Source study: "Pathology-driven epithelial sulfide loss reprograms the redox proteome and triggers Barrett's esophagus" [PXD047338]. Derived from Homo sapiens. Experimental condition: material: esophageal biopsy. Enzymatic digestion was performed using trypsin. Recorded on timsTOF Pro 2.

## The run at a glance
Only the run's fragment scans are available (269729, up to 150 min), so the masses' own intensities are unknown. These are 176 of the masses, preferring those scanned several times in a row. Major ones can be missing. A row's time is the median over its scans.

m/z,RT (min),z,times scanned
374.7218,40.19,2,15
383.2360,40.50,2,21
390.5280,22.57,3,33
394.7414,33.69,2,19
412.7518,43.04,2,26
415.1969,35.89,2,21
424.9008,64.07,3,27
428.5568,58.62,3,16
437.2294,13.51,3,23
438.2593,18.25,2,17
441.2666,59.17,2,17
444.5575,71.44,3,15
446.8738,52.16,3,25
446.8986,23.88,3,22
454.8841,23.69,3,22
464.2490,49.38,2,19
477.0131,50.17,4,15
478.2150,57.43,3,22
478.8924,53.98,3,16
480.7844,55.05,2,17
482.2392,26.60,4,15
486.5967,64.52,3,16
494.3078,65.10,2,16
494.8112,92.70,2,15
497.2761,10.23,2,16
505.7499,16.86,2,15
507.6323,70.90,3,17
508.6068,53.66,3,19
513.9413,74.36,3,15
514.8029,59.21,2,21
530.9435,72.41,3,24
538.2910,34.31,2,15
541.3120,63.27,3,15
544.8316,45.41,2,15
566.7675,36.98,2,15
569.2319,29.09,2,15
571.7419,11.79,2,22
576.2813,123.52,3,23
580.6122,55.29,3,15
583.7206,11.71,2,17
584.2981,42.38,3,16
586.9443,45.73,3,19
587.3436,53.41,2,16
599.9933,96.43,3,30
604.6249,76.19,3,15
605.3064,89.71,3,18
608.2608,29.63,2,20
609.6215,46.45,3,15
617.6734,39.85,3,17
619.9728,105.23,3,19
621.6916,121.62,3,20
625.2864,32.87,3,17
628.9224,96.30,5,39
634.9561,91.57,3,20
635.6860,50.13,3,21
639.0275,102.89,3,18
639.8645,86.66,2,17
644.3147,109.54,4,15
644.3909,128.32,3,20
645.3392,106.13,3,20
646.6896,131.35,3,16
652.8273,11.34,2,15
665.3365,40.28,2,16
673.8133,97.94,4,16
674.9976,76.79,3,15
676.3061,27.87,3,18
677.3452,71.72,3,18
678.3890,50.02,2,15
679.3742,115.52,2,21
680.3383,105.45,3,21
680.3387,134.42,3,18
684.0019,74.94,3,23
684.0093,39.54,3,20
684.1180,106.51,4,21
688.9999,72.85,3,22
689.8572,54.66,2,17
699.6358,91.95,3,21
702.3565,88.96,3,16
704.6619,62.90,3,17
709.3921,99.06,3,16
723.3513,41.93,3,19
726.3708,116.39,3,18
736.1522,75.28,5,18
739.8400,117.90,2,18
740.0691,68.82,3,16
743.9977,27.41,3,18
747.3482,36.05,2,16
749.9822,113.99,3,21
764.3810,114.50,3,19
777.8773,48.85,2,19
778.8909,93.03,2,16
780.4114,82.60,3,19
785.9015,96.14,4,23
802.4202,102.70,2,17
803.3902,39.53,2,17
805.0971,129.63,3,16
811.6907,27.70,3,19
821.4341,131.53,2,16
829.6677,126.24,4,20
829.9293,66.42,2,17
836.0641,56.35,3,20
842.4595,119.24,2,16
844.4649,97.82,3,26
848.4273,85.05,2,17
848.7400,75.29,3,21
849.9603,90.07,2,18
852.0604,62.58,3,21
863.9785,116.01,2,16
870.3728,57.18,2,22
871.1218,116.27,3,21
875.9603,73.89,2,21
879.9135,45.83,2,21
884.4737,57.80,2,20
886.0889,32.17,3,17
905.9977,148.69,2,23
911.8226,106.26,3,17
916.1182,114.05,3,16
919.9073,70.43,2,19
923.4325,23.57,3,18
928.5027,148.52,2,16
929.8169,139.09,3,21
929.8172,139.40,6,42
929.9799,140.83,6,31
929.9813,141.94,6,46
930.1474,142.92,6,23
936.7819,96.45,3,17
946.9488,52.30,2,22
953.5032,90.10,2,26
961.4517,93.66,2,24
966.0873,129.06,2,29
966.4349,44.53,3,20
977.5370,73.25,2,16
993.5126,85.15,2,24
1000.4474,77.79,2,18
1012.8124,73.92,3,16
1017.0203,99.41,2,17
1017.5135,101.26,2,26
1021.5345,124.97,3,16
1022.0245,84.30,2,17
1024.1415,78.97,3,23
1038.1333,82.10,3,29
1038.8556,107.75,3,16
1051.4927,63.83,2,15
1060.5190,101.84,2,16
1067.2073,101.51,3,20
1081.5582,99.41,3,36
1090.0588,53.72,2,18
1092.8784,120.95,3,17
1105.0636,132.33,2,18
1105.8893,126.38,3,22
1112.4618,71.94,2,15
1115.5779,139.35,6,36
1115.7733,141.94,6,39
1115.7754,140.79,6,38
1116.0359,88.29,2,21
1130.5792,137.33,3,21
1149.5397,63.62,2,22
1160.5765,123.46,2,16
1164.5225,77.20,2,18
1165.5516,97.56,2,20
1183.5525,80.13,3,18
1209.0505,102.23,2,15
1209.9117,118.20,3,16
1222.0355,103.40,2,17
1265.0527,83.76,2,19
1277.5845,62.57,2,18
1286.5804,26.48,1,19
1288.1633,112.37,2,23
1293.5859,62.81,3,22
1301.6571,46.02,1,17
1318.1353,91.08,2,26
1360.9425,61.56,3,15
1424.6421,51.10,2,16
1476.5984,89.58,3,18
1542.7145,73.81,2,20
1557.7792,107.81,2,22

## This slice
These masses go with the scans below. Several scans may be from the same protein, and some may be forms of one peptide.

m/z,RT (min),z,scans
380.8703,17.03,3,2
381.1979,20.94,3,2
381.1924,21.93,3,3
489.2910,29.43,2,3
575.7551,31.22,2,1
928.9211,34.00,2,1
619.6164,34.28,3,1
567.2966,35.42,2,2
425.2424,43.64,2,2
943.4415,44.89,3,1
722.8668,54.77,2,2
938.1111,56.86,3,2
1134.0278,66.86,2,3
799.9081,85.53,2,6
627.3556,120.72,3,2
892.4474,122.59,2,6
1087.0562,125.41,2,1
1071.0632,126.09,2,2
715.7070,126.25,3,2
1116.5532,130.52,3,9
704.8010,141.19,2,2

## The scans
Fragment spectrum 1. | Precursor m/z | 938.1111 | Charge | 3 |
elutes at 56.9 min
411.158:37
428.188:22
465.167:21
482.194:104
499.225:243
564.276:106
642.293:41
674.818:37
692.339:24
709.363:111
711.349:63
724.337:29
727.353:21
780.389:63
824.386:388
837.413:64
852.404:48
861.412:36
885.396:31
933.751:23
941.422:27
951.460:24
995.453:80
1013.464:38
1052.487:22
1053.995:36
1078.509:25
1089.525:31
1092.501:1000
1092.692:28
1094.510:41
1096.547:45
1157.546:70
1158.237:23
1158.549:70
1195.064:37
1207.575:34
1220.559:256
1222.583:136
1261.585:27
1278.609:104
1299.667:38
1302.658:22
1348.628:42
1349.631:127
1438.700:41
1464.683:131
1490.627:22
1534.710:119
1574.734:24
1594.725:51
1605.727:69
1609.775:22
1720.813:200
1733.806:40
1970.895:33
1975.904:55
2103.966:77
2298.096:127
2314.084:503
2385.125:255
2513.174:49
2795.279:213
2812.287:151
Likeliest peptide: GNQGAAPIQNQQAWQQPGNPYSSSQR
How sure: 99%
Marked peaks:
| m/z | ion |
|---|---|
| 564.276 | y5 |
| 824.386 | y7 |
| 995.453 | y9 |
| 1092.501 | y10 |
| 1220.559 | y11 |
| 1348.628 | y12 |
| 674.818 | y12++ |
| 1534.710 | y13 |
| 1605.727 | y14 |
| 1733.806 | y15 |
| 1975.904 | y17 |
| 2103.966 | y18 |
| 1052.487 | y18++ |
| 2314.084 | y20 |
| 1157.546 | y20++ |
| 2385.125 | y21 |
| 2513.174 | y23 |
| 428.188 | b5 |
| 499.225 | b6 |
| 709.363 | b8 |
| 837.413 | b9 |
| 951.460 | b10 |
| 1207.575 | b12 |
| 1278.609 | b13 |
| 1464.683 | b14 |
| 1720.813 | b16 |
| 411.158 | b5-NH3 |
| 482.194 | b6-NH3 |
| 692.339 | b8-NH3 |
| 1261.585 | b13-NH3 |
| 1574.734 | b15-H2O |
| 1970.895 | b19-H2O |

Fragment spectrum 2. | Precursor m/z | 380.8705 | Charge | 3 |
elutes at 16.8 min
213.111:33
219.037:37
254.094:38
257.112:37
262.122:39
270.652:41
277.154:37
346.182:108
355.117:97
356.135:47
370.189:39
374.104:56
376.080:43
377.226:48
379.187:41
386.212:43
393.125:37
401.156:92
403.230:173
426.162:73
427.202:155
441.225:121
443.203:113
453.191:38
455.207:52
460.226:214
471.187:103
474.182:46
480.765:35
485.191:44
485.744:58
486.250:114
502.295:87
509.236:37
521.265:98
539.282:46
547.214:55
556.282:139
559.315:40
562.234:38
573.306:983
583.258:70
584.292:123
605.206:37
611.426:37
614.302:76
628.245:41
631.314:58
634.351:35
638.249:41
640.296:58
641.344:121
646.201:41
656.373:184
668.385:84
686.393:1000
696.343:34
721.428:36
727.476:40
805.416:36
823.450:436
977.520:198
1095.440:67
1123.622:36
Likeliest peptide: VAM(ox)HILNNGR
How sure: 99%
Marked peaks:
| m/z | ion |
|---|---|
| 346.182 | y3 |
| 460.226 | y4 |
| 573.306 | y5 |
| 686.393 | y6 |
| 823.450 | y7 |
| 485.744 | y8++ |
| 521.265 | y9++ |
| 455.207 | b4 |
| 443.203 | y4-NH3 |
| 556.282 | y5-NH3 |
| 977.520 | y9-CH4SO |
| 356.135 | int. AM(ox)H |
Likely also present: NQKDPGVLDR [z=3] - y3 403.230, y4 502.295, y5 559.315, y6 656.373

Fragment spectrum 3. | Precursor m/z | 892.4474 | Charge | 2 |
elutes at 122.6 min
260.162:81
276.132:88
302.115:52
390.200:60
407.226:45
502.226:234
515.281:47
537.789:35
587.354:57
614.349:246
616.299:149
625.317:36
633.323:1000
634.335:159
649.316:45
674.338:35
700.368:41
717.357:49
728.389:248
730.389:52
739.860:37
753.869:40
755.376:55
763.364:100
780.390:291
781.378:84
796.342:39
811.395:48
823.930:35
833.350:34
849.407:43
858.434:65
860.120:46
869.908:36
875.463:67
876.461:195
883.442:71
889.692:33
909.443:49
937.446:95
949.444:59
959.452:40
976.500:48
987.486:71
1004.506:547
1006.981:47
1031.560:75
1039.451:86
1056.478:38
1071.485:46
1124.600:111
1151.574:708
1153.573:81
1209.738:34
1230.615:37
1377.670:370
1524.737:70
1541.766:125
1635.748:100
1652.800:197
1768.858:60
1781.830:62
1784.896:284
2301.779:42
Likeliest peptide: LTGKDVNFEFPEFQL
How sure: 99%
Marked peaks:
| m/z | ion |
|---|---|
| 260.162 | y2 |
| 407.226 | y3 |
| 633.323 | y5 |
| 780.390 | y6 |
| 909.443 | y7 |
| 515.281 | b5 |
| 614.349 | b6 |
| 728.389 | b7 |
| 875.463 | b8 |
| 1004.506 | b9 |
| 1151.574 | b10 |
| 1377.670 | b12 |
| 1524.737 | b13 |
| 1652.800 | b14 |
| 390.200 | y3-NH3 |
| 616.299 | y5-NH3 |
| 763.364 | y6-NH3 |
| 858.434 | b8-NH3 |
| 987.486 | b9-NH3 |
| 1230.615 | b11-H2O |
| 753.869 | b13-H2O++ |
| 1635.748 | b14-NH3 |
| 883.442 | precursor-H2O++ |
| 276.132 | int. FQ |
| 502.226 | int. PEFQ |

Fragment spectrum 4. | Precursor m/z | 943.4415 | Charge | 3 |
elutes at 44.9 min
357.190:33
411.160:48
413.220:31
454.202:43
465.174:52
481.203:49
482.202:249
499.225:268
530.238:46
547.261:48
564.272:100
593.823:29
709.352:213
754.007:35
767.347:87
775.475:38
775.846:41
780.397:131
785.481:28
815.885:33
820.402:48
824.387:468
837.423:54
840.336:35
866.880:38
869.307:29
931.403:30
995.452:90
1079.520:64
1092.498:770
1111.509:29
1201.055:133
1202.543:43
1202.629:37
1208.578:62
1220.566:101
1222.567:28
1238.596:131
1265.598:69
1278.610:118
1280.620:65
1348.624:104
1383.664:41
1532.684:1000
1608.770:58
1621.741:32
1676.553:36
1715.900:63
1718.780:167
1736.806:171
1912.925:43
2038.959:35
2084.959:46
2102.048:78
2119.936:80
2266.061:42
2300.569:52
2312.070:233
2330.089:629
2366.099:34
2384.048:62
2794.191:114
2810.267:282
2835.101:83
Compared with scan 1, this peptide measures about 15.99 Da heavier. The peaks in common include scan 1's b9, b13, y5, y7, y9, y10, y11 and y12. Moved by the same mass: that scan's b16 to 1736.806, y14 to 1621.741, y18 to 2119.936, y20 to 2330.089.
Likeliest peptide: GNQGAAPIQNQQAW(ox)QQPGNPYSSSQR
How sure: 90%
Marked peaks:
| m/z | ion |
|---|---|
| 564.272 | y5 |
| 824.387 | y7 |
| 995.452 | y9 |
| 1092.498 | y10 |
| 1220.566 | y11 |
| 1348.624 | y12 |
| 775.846 | y13++ |
| 1621.741 | y14 |
| 2119.936 | y18 |
| 2330.089 | y20 |
| 1201.055 | y21++ |
| 499.225 | b6 |
| 709.352 | b8 |
| 837.423 | b9 |
| 1079.520 | b11 |
| 1278.610 | b13 |
| 1608.770 | b15 |
| 1736.806 | b16 |
| 1202.543 | y11-H2O |
| 1532.684 | y13-H2O |
| 767.347 | y13-NH3++ |
| 866.880 | y15-NH3++ |
| 2312.070 | y20-H2O |
| 411.160 | b5-NH3 |
| 482.202 | b6-NH3 |
| 820.402 | b9-NH3 |
| 1718.780 | b16-H2O |
| 2084.959 | b20-NH3 |
| 530.238 | int. QQAW(ox) |

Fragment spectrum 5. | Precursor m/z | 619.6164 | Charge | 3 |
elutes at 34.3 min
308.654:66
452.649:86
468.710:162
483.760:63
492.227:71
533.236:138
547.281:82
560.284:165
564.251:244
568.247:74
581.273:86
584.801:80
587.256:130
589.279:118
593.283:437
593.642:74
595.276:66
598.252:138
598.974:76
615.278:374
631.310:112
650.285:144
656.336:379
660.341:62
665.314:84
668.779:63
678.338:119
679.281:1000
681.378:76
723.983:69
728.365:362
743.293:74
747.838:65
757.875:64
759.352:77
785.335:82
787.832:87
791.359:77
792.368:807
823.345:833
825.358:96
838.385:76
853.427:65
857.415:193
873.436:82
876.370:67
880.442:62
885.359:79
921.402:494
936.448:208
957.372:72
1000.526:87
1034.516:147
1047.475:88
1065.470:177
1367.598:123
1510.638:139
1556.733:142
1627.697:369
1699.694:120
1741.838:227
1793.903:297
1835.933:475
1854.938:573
Likeliest peptide: TDKTM(ox)TELEIDM(ox)NQR
How sure: 90%
Marked peaks:
| m/z | ion |
|---|---|
| 564.251 | y4 |
| 679.281 | y5 |
| 792.368 | y6 |
| 921.402 | y7 |
| 823.345 | b7 |
| 468.710 | b8++ |
| 1065.470 | b9 |
| 533.236 | b9++ |
| 615.278 | y5-CH4SO |
| 728.365 | y6-CH4SO |
| 747.838 | y12-H2O++ |
| 759.352 | b7-CH4SO |
| 1047.475 | b9-H2O |
| 581.273 | b10-NH3++ |

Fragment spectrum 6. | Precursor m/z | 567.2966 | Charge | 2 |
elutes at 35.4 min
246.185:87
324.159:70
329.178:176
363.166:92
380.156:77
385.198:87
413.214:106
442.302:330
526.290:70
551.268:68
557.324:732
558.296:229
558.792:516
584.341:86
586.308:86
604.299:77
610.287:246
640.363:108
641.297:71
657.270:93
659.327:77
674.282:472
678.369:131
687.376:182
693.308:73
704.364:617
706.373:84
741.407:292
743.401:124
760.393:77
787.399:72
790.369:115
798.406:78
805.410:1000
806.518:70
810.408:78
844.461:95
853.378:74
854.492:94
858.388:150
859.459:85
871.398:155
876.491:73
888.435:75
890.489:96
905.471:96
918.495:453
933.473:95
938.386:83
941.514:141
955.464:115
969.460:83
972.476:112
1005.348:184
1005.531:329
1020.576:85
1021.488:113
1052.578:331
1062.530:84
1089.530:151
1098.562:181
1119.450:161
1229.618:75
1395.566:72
Likeliest peptide: QSLTM(ox)DPVVK
How sure: 99%
Marked peaks:
| m/z | ion |
|---|---|
| 246.185 | y2 |
| 442.302 | y4 |
| 557.324 | y5 |
| 704.364 | y6 |
| 805.410 | y7 |
| 918.495 | y8 |
| 1005.531 | y9 |
| 329.178 | b3 |
| 640.363 | y6-CH4SO |
| 787.399 | y7-H2O |
| 854.492 | y8-CH4SO |
| 674.282 | b6-H2O |
| 871.398 | b8-NH3 |
| 969.460 | b9-H2O |
| 558.296 | precursor-H2O++ |
| 558.792 | precursor-NH3++ |

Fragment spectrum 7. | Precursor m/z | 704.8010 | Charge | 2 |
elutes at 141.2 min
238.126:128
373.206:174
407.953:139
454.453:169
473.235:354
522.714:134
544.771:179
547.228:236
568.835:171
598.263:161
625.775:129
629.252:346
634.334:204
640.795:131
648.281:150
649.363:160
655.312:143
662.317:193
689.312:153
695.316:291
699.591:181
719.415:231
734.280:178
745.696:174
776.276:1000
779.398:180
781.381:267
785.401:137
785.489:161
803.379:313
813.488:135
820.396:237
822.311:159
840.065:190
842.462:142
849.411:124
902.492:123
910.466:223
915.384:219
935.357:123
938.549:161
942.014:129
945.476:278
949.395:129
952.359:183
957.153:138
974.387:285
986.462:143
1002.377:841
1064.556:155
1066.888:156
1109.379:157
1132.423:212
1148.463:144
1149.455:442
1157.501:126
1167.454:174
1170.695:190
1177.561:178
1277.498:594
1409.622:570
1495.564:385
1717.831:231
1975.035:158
Likeliest peptide: DVNFEFPEFQL with an aluminium ion in place of three protons (+23.958 Da) (unlocalised)
How sure: 25%
Marked peaks:
| m/z | ion |
|---|---|
| 776.276 | b6 |
| 1002.377 | b8 |
| 1149.455 | b9 |
| 1277.498 | b10 |
| 915.384 | y7-H2O |
| 1132.423 | b9-NH3 |
| 974.387 | a8 |

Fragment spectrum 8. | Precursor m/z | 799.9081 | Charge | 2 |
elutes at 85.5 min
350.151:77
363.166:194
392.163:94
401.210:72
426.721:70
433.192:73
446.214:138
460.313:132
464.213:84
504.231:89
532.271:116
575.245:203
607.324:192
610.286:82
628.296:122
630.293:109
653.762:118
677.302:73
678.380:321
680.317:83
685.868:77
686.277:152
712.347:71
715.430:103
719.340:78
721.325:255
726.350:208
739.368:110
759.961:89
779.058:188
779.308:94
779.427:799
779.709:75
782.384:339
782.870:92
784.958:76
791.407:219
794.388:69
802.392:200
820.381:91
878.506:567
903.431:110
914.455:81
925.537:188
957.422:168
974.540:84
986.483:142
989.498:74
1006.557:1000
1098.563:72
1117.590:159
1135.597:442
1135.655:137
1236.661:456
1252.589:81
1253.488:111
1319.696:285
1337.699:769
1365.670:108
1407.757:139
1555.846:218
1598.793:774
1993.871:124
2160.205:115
Likeliest peptide: NFTTEQVTAM(ox)LLSK
How sure: 99%
Marked peaks:
| m/z | ion |
|---|---|
| 460.313 | y4 |
| 678.380 | y6 |
| 779.427 | y7 |
| 878.506 | y8 |
| 1006.557 | y9 |
| 1135.597 | y10 |
| 1236.661 | y11 |
| 1337.699 | y12 |
| 363.166 | b3 |
| 464.213 | b4 |
| 820.381 | b7 |
| 1252.589 | b11 |
| 1365.670 | b12 |
| 715.430 | y7-CH4SO |
| 1117.590 | y10-H2O |
| 1319.696 | y12-H2O |
| 575.245 | b5-H2O |
| 903.431 | b8-H2O |

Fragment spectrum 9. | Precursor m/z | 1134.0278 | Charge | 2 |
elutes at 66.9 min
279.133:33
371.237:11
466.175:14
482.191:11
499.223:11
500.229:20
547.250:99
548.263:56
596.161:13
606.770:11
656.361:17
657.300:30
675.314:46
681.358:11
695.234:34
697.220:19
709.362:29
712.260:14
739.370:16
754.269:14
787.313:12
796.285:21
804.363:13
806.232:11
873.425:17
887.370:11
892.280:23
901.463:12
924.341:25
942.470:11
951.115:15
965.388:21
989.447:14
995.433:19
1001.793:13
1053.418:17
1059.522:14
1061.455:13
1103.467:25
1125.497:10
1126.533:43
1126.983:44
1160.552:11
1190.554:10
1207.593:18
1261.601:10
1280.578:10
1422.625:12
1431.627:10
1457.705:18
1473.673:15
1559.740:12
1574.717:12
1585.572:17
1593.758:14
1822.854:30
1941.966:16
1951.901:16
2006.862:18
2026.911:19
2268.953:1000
Relative to scan 1, this peptide measures about 545.27 Da lighter. The peaks in common include scan 1's b6, b8 and b12. Moved by the same mass: scan 1's y13 to 989.447 (y8 here).
Likeliest peptide: GNQGAAPIQNQQAWQQPGNPY
How sure: 90%
Marked peaks:
| m/z | ion |
|---|---|
| 279.133 | y2 |
| 547.250 | y5 |
| 675.314 | y6 |
| 989.447 | y8 |
| 499.223 | b6 |
| 709.362 | b8 |
| 1207.593 | b12 |
| 1822.854 | y16-NH3 |
| 482.191 | b6-NH3 |
| 1190.554 | b12-NH3 |
| 1261.601 | b13-NH3 |

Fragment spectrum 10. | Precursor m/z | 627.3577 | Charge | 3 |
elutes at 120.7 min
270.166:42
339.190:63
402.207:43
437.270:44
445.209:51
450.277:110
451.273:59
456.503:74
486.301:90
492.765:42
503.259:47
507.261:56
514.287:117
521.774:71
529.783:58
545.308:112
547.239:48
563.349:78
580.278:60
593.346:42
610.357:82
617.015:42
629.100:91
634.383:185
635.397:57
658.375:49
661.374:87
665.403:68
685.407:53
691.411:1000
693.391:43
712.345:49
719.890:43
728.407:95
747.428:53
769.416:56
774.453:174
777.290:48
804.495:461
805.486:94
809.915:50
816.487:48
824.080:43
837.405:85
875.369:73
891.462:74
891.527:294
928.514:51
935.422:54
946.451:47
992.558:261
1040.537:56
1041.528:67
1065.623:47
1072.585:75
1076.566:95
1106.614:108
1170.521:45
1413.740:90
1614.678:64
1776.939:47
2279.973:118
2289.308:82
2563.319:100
Likeliest peptide: SKANIIFNTSLGAIFGVK
How sure: 90%
Marked peaks:
| m/z | ion |
|---|---|
| 450.277 | y4 |
| 563.349 | y5 |
| 634.383 | y6 |
| 691.411 | y7 |
| 804.495 | y8 |
| 891.527 | y9 |
| 992.558 | y10 |
| 1106.614 | y11 |
| 774.453 | b7 |
| 1076.566 | b10 |
| 437.270 | y9-H2O++ |
| 545.308 | y11-NH3++ |
| 610.357 | b6-NH3 |
| 529.783 | b10-H2O++ |

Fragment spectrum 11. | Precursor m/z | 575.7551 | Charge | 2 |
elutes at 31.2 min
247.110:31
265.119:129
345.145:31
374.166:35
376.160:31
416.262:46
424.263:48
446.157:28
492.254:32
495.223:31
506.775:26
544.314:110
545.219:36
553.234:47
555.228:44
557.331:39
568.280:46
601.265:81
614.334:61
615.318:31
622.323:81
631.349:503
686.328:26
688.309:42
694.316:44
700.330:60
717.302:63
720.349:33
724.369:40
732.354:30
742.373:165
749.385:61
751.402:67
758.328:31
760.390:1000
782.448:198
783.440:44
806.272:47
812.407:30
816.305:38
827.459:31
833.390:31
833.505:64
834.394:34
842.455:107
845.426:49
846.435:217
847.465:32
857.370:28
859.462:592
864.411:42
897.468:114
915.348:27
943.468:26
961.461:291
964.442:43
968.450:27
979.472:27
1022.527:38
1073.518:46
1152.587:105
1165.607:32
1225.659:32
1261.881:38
Likeliest peptide: (ac)-M(ox)DPQEM(ox)VVK
How sure: 90%
Marked peaks:
| m/z | ion |
|---|---|
| 749.385 | y6 |
| 846.435 | y7 |
| 961.461 | y8 |
| 806.272 | b6 |
| 557.331 | y5-CH4SO |
| 732.354 | y6-NH3 |
| 897.468 | y8-CH4SO |
| 943.468 | y8-H2O |

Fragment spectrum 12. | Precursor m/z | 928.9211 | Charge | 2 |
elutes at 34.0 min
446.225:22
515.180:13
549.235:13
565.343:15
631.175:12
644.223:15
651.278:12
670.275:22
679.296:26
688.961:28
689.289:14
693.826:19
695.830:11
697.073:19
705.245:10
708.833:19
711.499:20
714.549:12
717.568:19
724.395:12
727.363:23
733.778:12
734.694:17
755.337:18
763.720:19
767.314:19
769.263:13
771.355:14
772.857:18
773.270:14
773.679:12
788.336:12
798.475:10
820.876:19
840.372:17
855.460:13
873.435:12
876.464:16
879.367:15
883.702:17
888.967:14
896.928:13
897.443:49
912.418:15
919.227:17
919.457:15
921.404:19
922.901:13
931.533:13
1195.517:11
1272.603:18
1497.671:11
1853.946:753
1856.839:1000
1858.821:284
Likeliest peptide: TDKTM(ox)TELEIDM(ox)NQR
How sure: 90%
Marked peaks:
| m/z | ion |
|---|---|
| 679.296 | y5 |
| 921.404 | y7 |
| 820.876 | y13++ |
| 446.225 | b4 |
| 896.928 | precursor-CH4SO++ |
| 1856.839 | precursor |

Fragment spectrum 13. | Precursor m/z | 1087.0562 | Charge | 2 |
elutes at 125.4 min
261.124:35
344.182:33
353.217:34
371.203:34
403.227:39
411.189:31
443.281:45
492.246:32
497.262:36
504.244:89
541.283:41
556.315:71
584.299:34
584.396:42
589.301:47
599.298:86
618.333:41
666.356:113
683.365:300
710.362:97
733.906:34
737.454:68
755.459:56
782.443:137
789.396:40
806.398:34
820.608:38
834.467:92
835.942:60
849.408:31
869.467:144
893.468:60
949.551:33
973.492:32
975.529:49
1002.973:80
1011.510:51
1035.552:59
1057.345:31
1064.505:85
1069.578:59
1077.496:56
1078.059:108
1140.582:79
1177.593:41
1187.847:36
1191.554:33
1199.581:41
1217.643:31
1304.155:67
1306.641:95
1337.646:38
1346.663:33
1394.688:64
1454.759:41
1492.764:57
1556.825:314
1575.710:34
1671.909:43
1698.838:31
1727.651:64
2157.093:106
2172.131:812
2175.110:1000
Likeliest peptide: TSTVDLPIENQLLW(diox)QIDR
How sure: 35%
Marked peaks:
| m/z | ion |
|---|---|
| 403.227 | y3 |
| 975.529 | y7 |
| 1217.643 | y9 |
| 1346.663 | y10 |
| 1556.825 | y12 |
| 599.298 | b6-H2O |
| 1078.059 | precursor-H2O++ |

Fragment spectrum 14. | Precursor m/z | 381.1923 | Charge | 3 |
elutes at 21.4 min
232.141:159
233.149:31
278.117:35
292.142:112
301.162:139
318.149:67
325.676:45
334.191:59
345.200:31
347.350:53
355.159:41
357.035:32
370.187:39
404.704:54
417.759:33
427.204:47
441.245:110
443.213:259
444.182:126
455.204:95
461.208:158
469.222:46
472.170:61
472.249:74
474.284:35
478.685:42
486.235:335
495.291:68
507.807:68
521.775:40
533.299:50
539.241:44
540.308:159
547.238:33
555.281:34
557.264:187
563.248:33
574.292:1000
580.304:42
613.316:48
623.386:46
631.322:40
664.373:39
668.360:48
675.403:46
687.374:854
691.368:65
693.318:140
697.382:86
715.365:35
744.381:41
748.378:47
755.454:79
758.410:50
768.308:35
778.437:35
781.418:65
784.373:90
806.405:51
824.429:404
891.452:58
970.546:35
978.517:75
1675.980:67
Relative to scan 2, the neutral mass is about 0.97 Da heavier. Shared peaks include scan 2's b4. Moved by the same mass, divided by the ion's charge: that scan's y6 to 687.374, y7 to 824.429, y8++ to 486.235.
Likeliest peptide: VAM(ox)HILNN(deam)GR
How sure: 85%
Marked peaks:
| m/z | ion |
|---|---|
| 232.141 | y2 |
| 461.208 | y4 |
| 574.292 | y5 |
| 687.374 | y6 |
| 824.429 | y7 |
| 486.235 | y8++ |
| 318.149 | b3 |
| 455.204 | b4 |
| 444.182 | y4-NH3 |
| 557.264 | y5-NH3 |
| 469.222 | int. AM(ox)HI |

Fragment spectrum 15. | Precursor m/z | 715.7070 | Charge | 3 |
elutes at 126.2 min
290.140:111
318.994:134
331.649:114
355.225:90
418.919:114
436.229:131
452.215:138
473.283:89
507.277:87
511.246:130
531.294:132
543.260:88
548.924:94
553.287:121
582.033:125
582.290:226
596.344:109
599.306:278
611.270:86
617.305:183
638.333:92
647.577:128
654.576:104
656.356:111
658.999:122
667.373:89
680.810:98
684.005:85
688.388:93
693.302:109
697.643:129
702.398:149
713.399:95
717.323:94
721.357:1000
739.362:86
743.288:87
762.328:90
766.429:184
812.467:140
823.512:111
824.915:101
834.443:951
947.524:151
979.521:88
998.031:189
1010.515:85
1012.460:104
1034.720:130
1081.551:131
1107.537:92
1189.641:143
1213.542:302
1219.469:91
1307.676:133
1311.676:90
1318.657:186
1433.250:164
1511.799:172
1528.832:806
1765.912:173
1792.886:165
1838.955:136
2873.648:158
Likeliest peptide: TSTVDLPIENQLLW(kyn)QIDR
How sure: 40%
Marked peaks:
| m/z | ion |
|---|---|
| 531.294 | y4 |
| 721.357 | y5 |
| 834.443 | y6 |
| 947.524 | y7 |
| 1189.641 | y9 |
| 1318.657 | y10 |
| 1528.832 | y12 |
| 290.140 | b3 |
| 617.305 | b6 |
| 1311.676 | b12 |
| 1511.799 | y12-NH3 |
| 599.306 | b6-H2O |
| 1838.955 | b16-NH3 |
| 582.290 | int. PIENQ |

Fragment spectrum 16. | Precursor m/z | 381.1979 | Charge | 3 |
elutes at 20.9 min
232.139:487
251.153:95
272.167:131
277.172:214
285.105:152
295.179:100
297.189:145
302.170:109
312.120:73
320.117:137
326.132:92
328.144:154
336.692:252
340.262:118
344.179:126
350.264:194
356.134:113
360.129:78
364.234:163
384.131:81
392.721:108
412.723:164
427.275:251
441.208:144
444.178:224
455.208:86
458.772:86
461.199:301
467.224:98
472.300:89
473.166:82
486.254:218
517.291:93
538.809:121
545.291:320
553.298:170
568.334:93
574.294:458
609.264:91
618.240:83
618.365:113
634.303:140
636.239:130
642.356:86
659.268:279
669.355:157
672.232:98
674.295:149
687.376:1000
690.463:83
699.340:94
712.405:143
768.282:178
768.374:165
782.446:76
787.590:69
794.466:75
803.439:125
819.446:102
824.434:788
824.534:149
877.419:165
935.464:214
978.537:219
Likeliest peptide: VAM(ox)HILNN(deam)GR
How sure: 35%
Marked peaks:
| m/z | ion |
|---|---|
| 232.139 | y2 |
| 574.294 | y5 |
| 687.376 | y6 |
| 824.434 | y7 |
| 412.723 | y7++ |
| 455.208 | b4 |
| 444.178 | y4-NH3 |
| 364.234 | int. HIL |

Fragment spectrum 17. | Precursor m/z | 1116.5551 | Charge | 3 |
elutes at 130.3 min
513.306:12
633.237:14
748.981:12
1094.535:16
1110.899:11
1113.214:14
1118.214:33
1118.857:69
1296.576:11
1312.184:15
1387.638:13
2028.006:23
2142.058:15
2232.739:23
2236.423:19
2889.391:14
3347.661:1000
Likeliest peptide: IVKPN(deam)GEKPDEFESGISQALLELEM(ox)NSDLK
How sure: 45%
Marked peaks:
| m/z | ion |
|---|---|
| 2028.006 | b19 |
| 1110.899 | precursor-NH3+++ |
| 3347.661 | precursor |

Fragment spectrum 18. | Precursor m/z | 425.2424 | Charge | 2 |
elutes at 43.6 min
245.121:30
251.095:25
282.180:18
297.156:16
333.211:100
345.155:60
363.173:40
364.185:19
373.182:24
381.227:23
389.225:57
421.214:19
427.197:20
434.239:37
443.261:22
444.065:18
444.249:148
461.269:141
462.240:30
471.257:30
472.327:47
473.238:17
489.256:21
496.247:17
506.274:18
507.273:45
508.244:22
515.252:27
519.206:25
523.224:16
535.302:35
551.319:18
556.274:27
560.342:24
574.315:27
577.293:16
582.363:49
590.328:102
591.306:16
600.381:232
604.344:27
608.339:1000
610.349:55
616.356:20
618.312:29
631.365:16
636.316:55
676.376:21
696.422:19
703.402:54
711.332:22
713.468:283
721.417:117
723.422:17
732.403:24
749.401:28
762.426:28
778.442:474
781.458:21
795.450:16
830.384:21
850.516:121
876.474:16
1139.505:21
Likeliest peptide: AGIFQSVK
How sure: 99%
Marked peaks:
| m/z | ion |
|---|---|
| 333.211 | y3 |
| 461.269 | y4 |
| 608.339 | y5 |
| 721.417 | y6 |
| 778.442 | y7 |
| 443.261 | y4-H2O |
| 444.249 | y4-NH3 |
| 590.328 | y5-H2O |
| 591.306 | y5-NH3 |
| 703.402 | y6-H2O |

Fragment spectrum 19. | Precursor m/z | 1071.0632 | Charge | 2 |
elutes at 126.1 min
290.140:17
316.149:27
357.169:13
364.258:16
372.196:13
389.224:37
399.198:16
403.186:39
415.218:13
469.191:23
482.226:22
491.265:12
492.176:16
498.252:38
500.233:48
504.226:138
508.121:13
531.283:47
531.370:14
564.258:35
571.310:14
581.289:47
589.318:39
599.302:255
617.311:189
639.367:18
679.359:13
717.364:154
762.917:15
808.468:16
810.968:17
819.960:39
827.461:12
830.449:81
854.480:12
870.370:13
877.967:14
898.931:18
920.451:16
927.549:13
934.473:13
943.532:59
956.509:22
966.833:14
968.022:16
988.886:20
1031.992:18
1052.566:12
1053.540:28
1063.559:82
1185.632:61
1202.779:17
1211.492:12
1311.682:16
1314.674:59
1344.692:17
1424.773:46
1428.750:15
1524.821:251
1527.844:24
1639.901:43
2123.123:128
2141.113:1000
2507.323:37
Likeliest peptide: TSTVDLPIENQLLWQIDR
How sure: 99%
Marked peaks:
| m/z | ion |
|---|---|
| 531.283 | y4 |
| 717.364 | y5 |
| 830.449 | y6 |
| 943.532 | y7 |
| 1185.632 | y9 |
| 1314.674 | y10 |
| 1524.821 | y12 |
| 762.917 | y12++ |
| 290.140 | b3 |
| 504.226 | b5 |
| 617.311 | b6 |
| 827.461 | b8 |
| 956.509 | b9 |
| 1311.682 | b12 |
| 1424.773 | b13 |
| 968.022 | y16-H2O++ |
| 599.302 | b6-H2O |
| 589.318 | a6 |
| 2141.113 | precursor |
| 316.149 | int. TVD |

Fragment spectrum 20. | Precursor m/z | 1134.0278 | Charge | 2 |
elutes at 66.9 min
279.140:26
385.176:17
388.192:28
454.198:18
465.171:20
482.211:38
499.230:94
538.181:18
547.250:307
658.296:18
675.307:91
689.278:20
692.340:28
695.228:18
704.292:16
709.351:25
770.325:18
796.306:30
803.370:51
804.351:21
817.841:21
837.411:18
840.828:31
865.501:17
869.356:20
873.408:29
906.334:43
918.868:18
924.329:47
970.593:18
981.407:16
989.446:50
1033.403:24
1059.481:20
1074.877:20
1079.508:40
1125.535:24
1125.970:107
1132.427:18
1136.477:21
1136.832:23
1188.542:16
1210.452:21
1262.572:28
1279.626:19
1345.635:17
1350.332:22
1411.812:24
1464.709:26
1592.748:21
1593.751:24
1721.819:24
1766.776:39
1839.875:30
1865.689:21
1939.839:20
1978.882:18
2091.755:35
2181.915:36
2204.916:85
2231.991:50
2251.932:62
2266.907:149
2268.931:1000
Same precursor as scan 9 and at about the same time. Shared peaks include that scan's b6, b8, y5, y6 and y8.
Likeliest peptide: GNQGAAPIQNQQAWQQPGNPY
How sure: 90%
Marked peaks:
| m/z | ion |
|---|---|
| 547.250 | y5 |
| 675.307 | y6 |
| 803.370 | y7 |
| 989.446 | y8 |
| 1188.542 | y10 |
| 1839.875 | y16 |
| 499.230 | b6 |
| 709.351 | b8 |
| 837.411 | b9 |
| 1079.508 | b11 |
| 1464.709 | b14 |
| 1592.748 | b15 |
| 658.296 | y6-NH3 |
| 692.340 | b8-NH3 |
| 1125.535 | precursor-NH3++ |
| 1593.751 | b15 isotope |

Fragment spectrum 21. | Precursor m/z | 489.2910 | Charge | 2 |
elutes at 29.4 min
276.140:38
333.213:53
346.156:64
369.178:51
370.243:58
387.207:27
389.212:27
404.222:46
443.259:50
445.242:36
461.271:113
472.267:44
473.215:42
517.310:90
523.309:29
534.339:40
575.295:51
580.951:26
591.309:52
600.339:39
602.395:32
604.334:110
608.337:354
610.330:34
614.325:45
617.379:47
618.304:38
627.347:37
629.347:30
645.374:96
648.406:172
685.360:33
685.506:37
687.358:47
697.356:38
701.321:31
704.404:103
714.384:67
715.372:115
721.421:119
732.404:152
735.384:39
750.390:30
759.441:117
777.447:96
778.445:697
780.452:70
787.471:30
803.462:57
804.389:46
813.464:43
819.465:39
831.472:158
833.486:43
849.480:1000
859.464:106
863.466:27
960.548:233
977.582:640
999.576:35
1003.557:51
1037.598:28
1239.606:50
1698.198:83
Compared with scan 18, this peptide measures about 128.10 Da heavier. Shared peaks include that scan's y3, y4, y5, y6 and y7.
Likeliest peptide: KAGIFQSVK
How sure: 99%
Marked peaks:
| m/z | ion |
|---|---|
| 333.213 | y3 |
| 461.271 | y4 |
| 608.337 | y5 |
| 721.421 | y6 |
| 778.445 | y7 |
| 849.480 | y8 |
| 370.243 | b4 |
| 517.310 | b5 |
| 645.374 | b6 |
| 732.404 | b7 |
| 831.472 | b8 |
| 443.259 | y4-H2O |
| 591.309 | y5-NH3 |
| 704.404 | y6-NH3 |
| 714.384 | b7-H2O |
| 715.372 | b7-NH3 |
| 813.464 | b8-H2O |
| 617.379 | a6 |
| 977.582 | precursor |

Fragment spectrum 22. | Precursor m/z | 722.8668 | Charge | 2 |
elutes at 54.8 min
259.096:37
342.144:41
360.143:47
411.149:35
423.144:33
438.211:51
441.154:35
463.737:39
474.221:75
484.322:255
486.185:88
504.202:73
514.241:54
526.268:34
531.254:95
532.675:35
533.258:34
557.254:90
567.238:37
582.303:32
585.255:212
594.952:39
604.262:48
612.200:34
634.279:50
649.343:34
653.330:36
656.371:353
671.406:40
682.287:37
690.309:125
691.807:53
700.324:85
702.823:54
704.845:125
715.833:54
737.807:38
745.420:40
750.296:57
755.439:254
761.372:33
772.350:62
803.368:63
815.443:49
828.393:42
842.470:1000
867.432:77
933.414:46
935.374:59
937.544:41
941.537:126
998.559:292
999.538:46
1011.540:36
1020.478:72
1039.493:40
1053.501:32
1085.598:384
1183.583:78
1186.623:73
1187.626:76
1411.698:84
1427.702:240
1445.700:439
Likeliest peptide: EETSGVSVGDPVLR
How sure: 99%
Marked peaks:
| m/z | ion |
|---|---|
| 484.322 | y4 |
| 656.371 | y6 |
| 755.439 | y7 |
| 842.470 | y8 |
| 941.537 | y9 |
| 998.559 | y10 |
| 1085.598 | y11 |
| 1186.623 | y12 |
| 259.096 | b2 |
| 360.143 | b3 |
| 649.343 | y13-H2O++ |
| 486.185 | b5-H2O |
| 585.255 | b6-H2O |
| 1187.626 | y12 isotope |

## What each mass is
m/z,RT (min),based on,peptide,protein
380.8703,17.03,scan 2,VAM(ox)HILNNGR,ACADVL
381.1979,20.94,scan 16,VAM(ox)HILNN(deam)GR (only a guess),"ACADVL, if the peptide is right"
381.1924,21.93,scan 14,VAM(ox)HILNN(deam)GR,ACADVL
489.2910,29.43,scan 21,KAGIFQSVK,COX6C
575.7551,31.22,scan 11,(ac)-M(ox)DPQEM(ox)VVK,CYSRT1
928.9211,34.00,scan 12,TDKTM(ox)TELEIDM(ox)NQR,USP5
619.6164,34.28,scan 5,TDKTM(ox)TELEIDM(ox)NQR,USP5
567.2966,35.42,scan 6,QSLTM(ox)DPVVK,HSPA4
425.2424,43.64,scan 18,AGIFQSVK,COX6C
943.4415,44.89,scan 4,GNQGAAPIQNQQAW(ox)QQPGNPYSSSQR,CYSRT1
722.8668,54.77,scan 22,EETSGVSVGDPVLR,ATP6V1A
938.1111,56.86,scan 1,GNQGAAPIQNQQAWQQPGNPYSSSQR,CYSRT1
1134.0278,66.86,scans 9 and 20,GNQGAAPIQNQQAWQQPGNPY,CYSRT1
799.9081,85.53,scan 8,NFTTEQVTAM(ox)LLSK,HSPA4
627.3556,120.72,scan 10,SKANIIFNTSLGAIFGVK,SQOR
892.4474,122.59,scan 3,LTGKDVNFEFPEFQL,RPS7
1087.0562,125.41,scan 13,TSTVDLPIENQLLW(diox)QIDR (only a guess),"HSPA4, if the peptide is right"
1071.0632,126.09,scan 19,TSTVDLPIENQLLWQIDR,HSPA4
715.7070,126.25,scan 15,TSTVDLPIENQLLW(kyn)QIDR (only a guess),"HSPA4, if the peptide is right"
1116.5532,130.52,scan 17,IVKPN(deam)GEKPDEFESGISQALLELEM(ox)NSDLK (only a guess),"RPS7, if the peptide is right"
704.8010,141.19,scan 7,"DVNFEFPEFQL and an aluminium ion in place of three protons (+23.958 Da), position not fixed by the fragments (only a guess)","RPS7, if the peptide is right"

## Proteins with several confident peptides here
- Scans 1, 4, 9, 11 and 20: 3 peptides of Cysteine-rich tail protein 1 (CYSRT1, A8MQ03). These scans cover residues 1-9 and 71-96 of its 144 residues.
- Scans 6, 8 and 19: 3 peptides of Heat shock 70 kDa protein 4 (HSPA4, P34932). These scans cover residues 111-124, 574-591 and 755-764 of its 840 residues. Scans 13 and 15 may belong here too.
- Scans 18 and 21: 2 peptides of Cytochrome c oxidase subunit 6C (COX6C, P09669). These scans cover residues 67-75 of its 75 residues.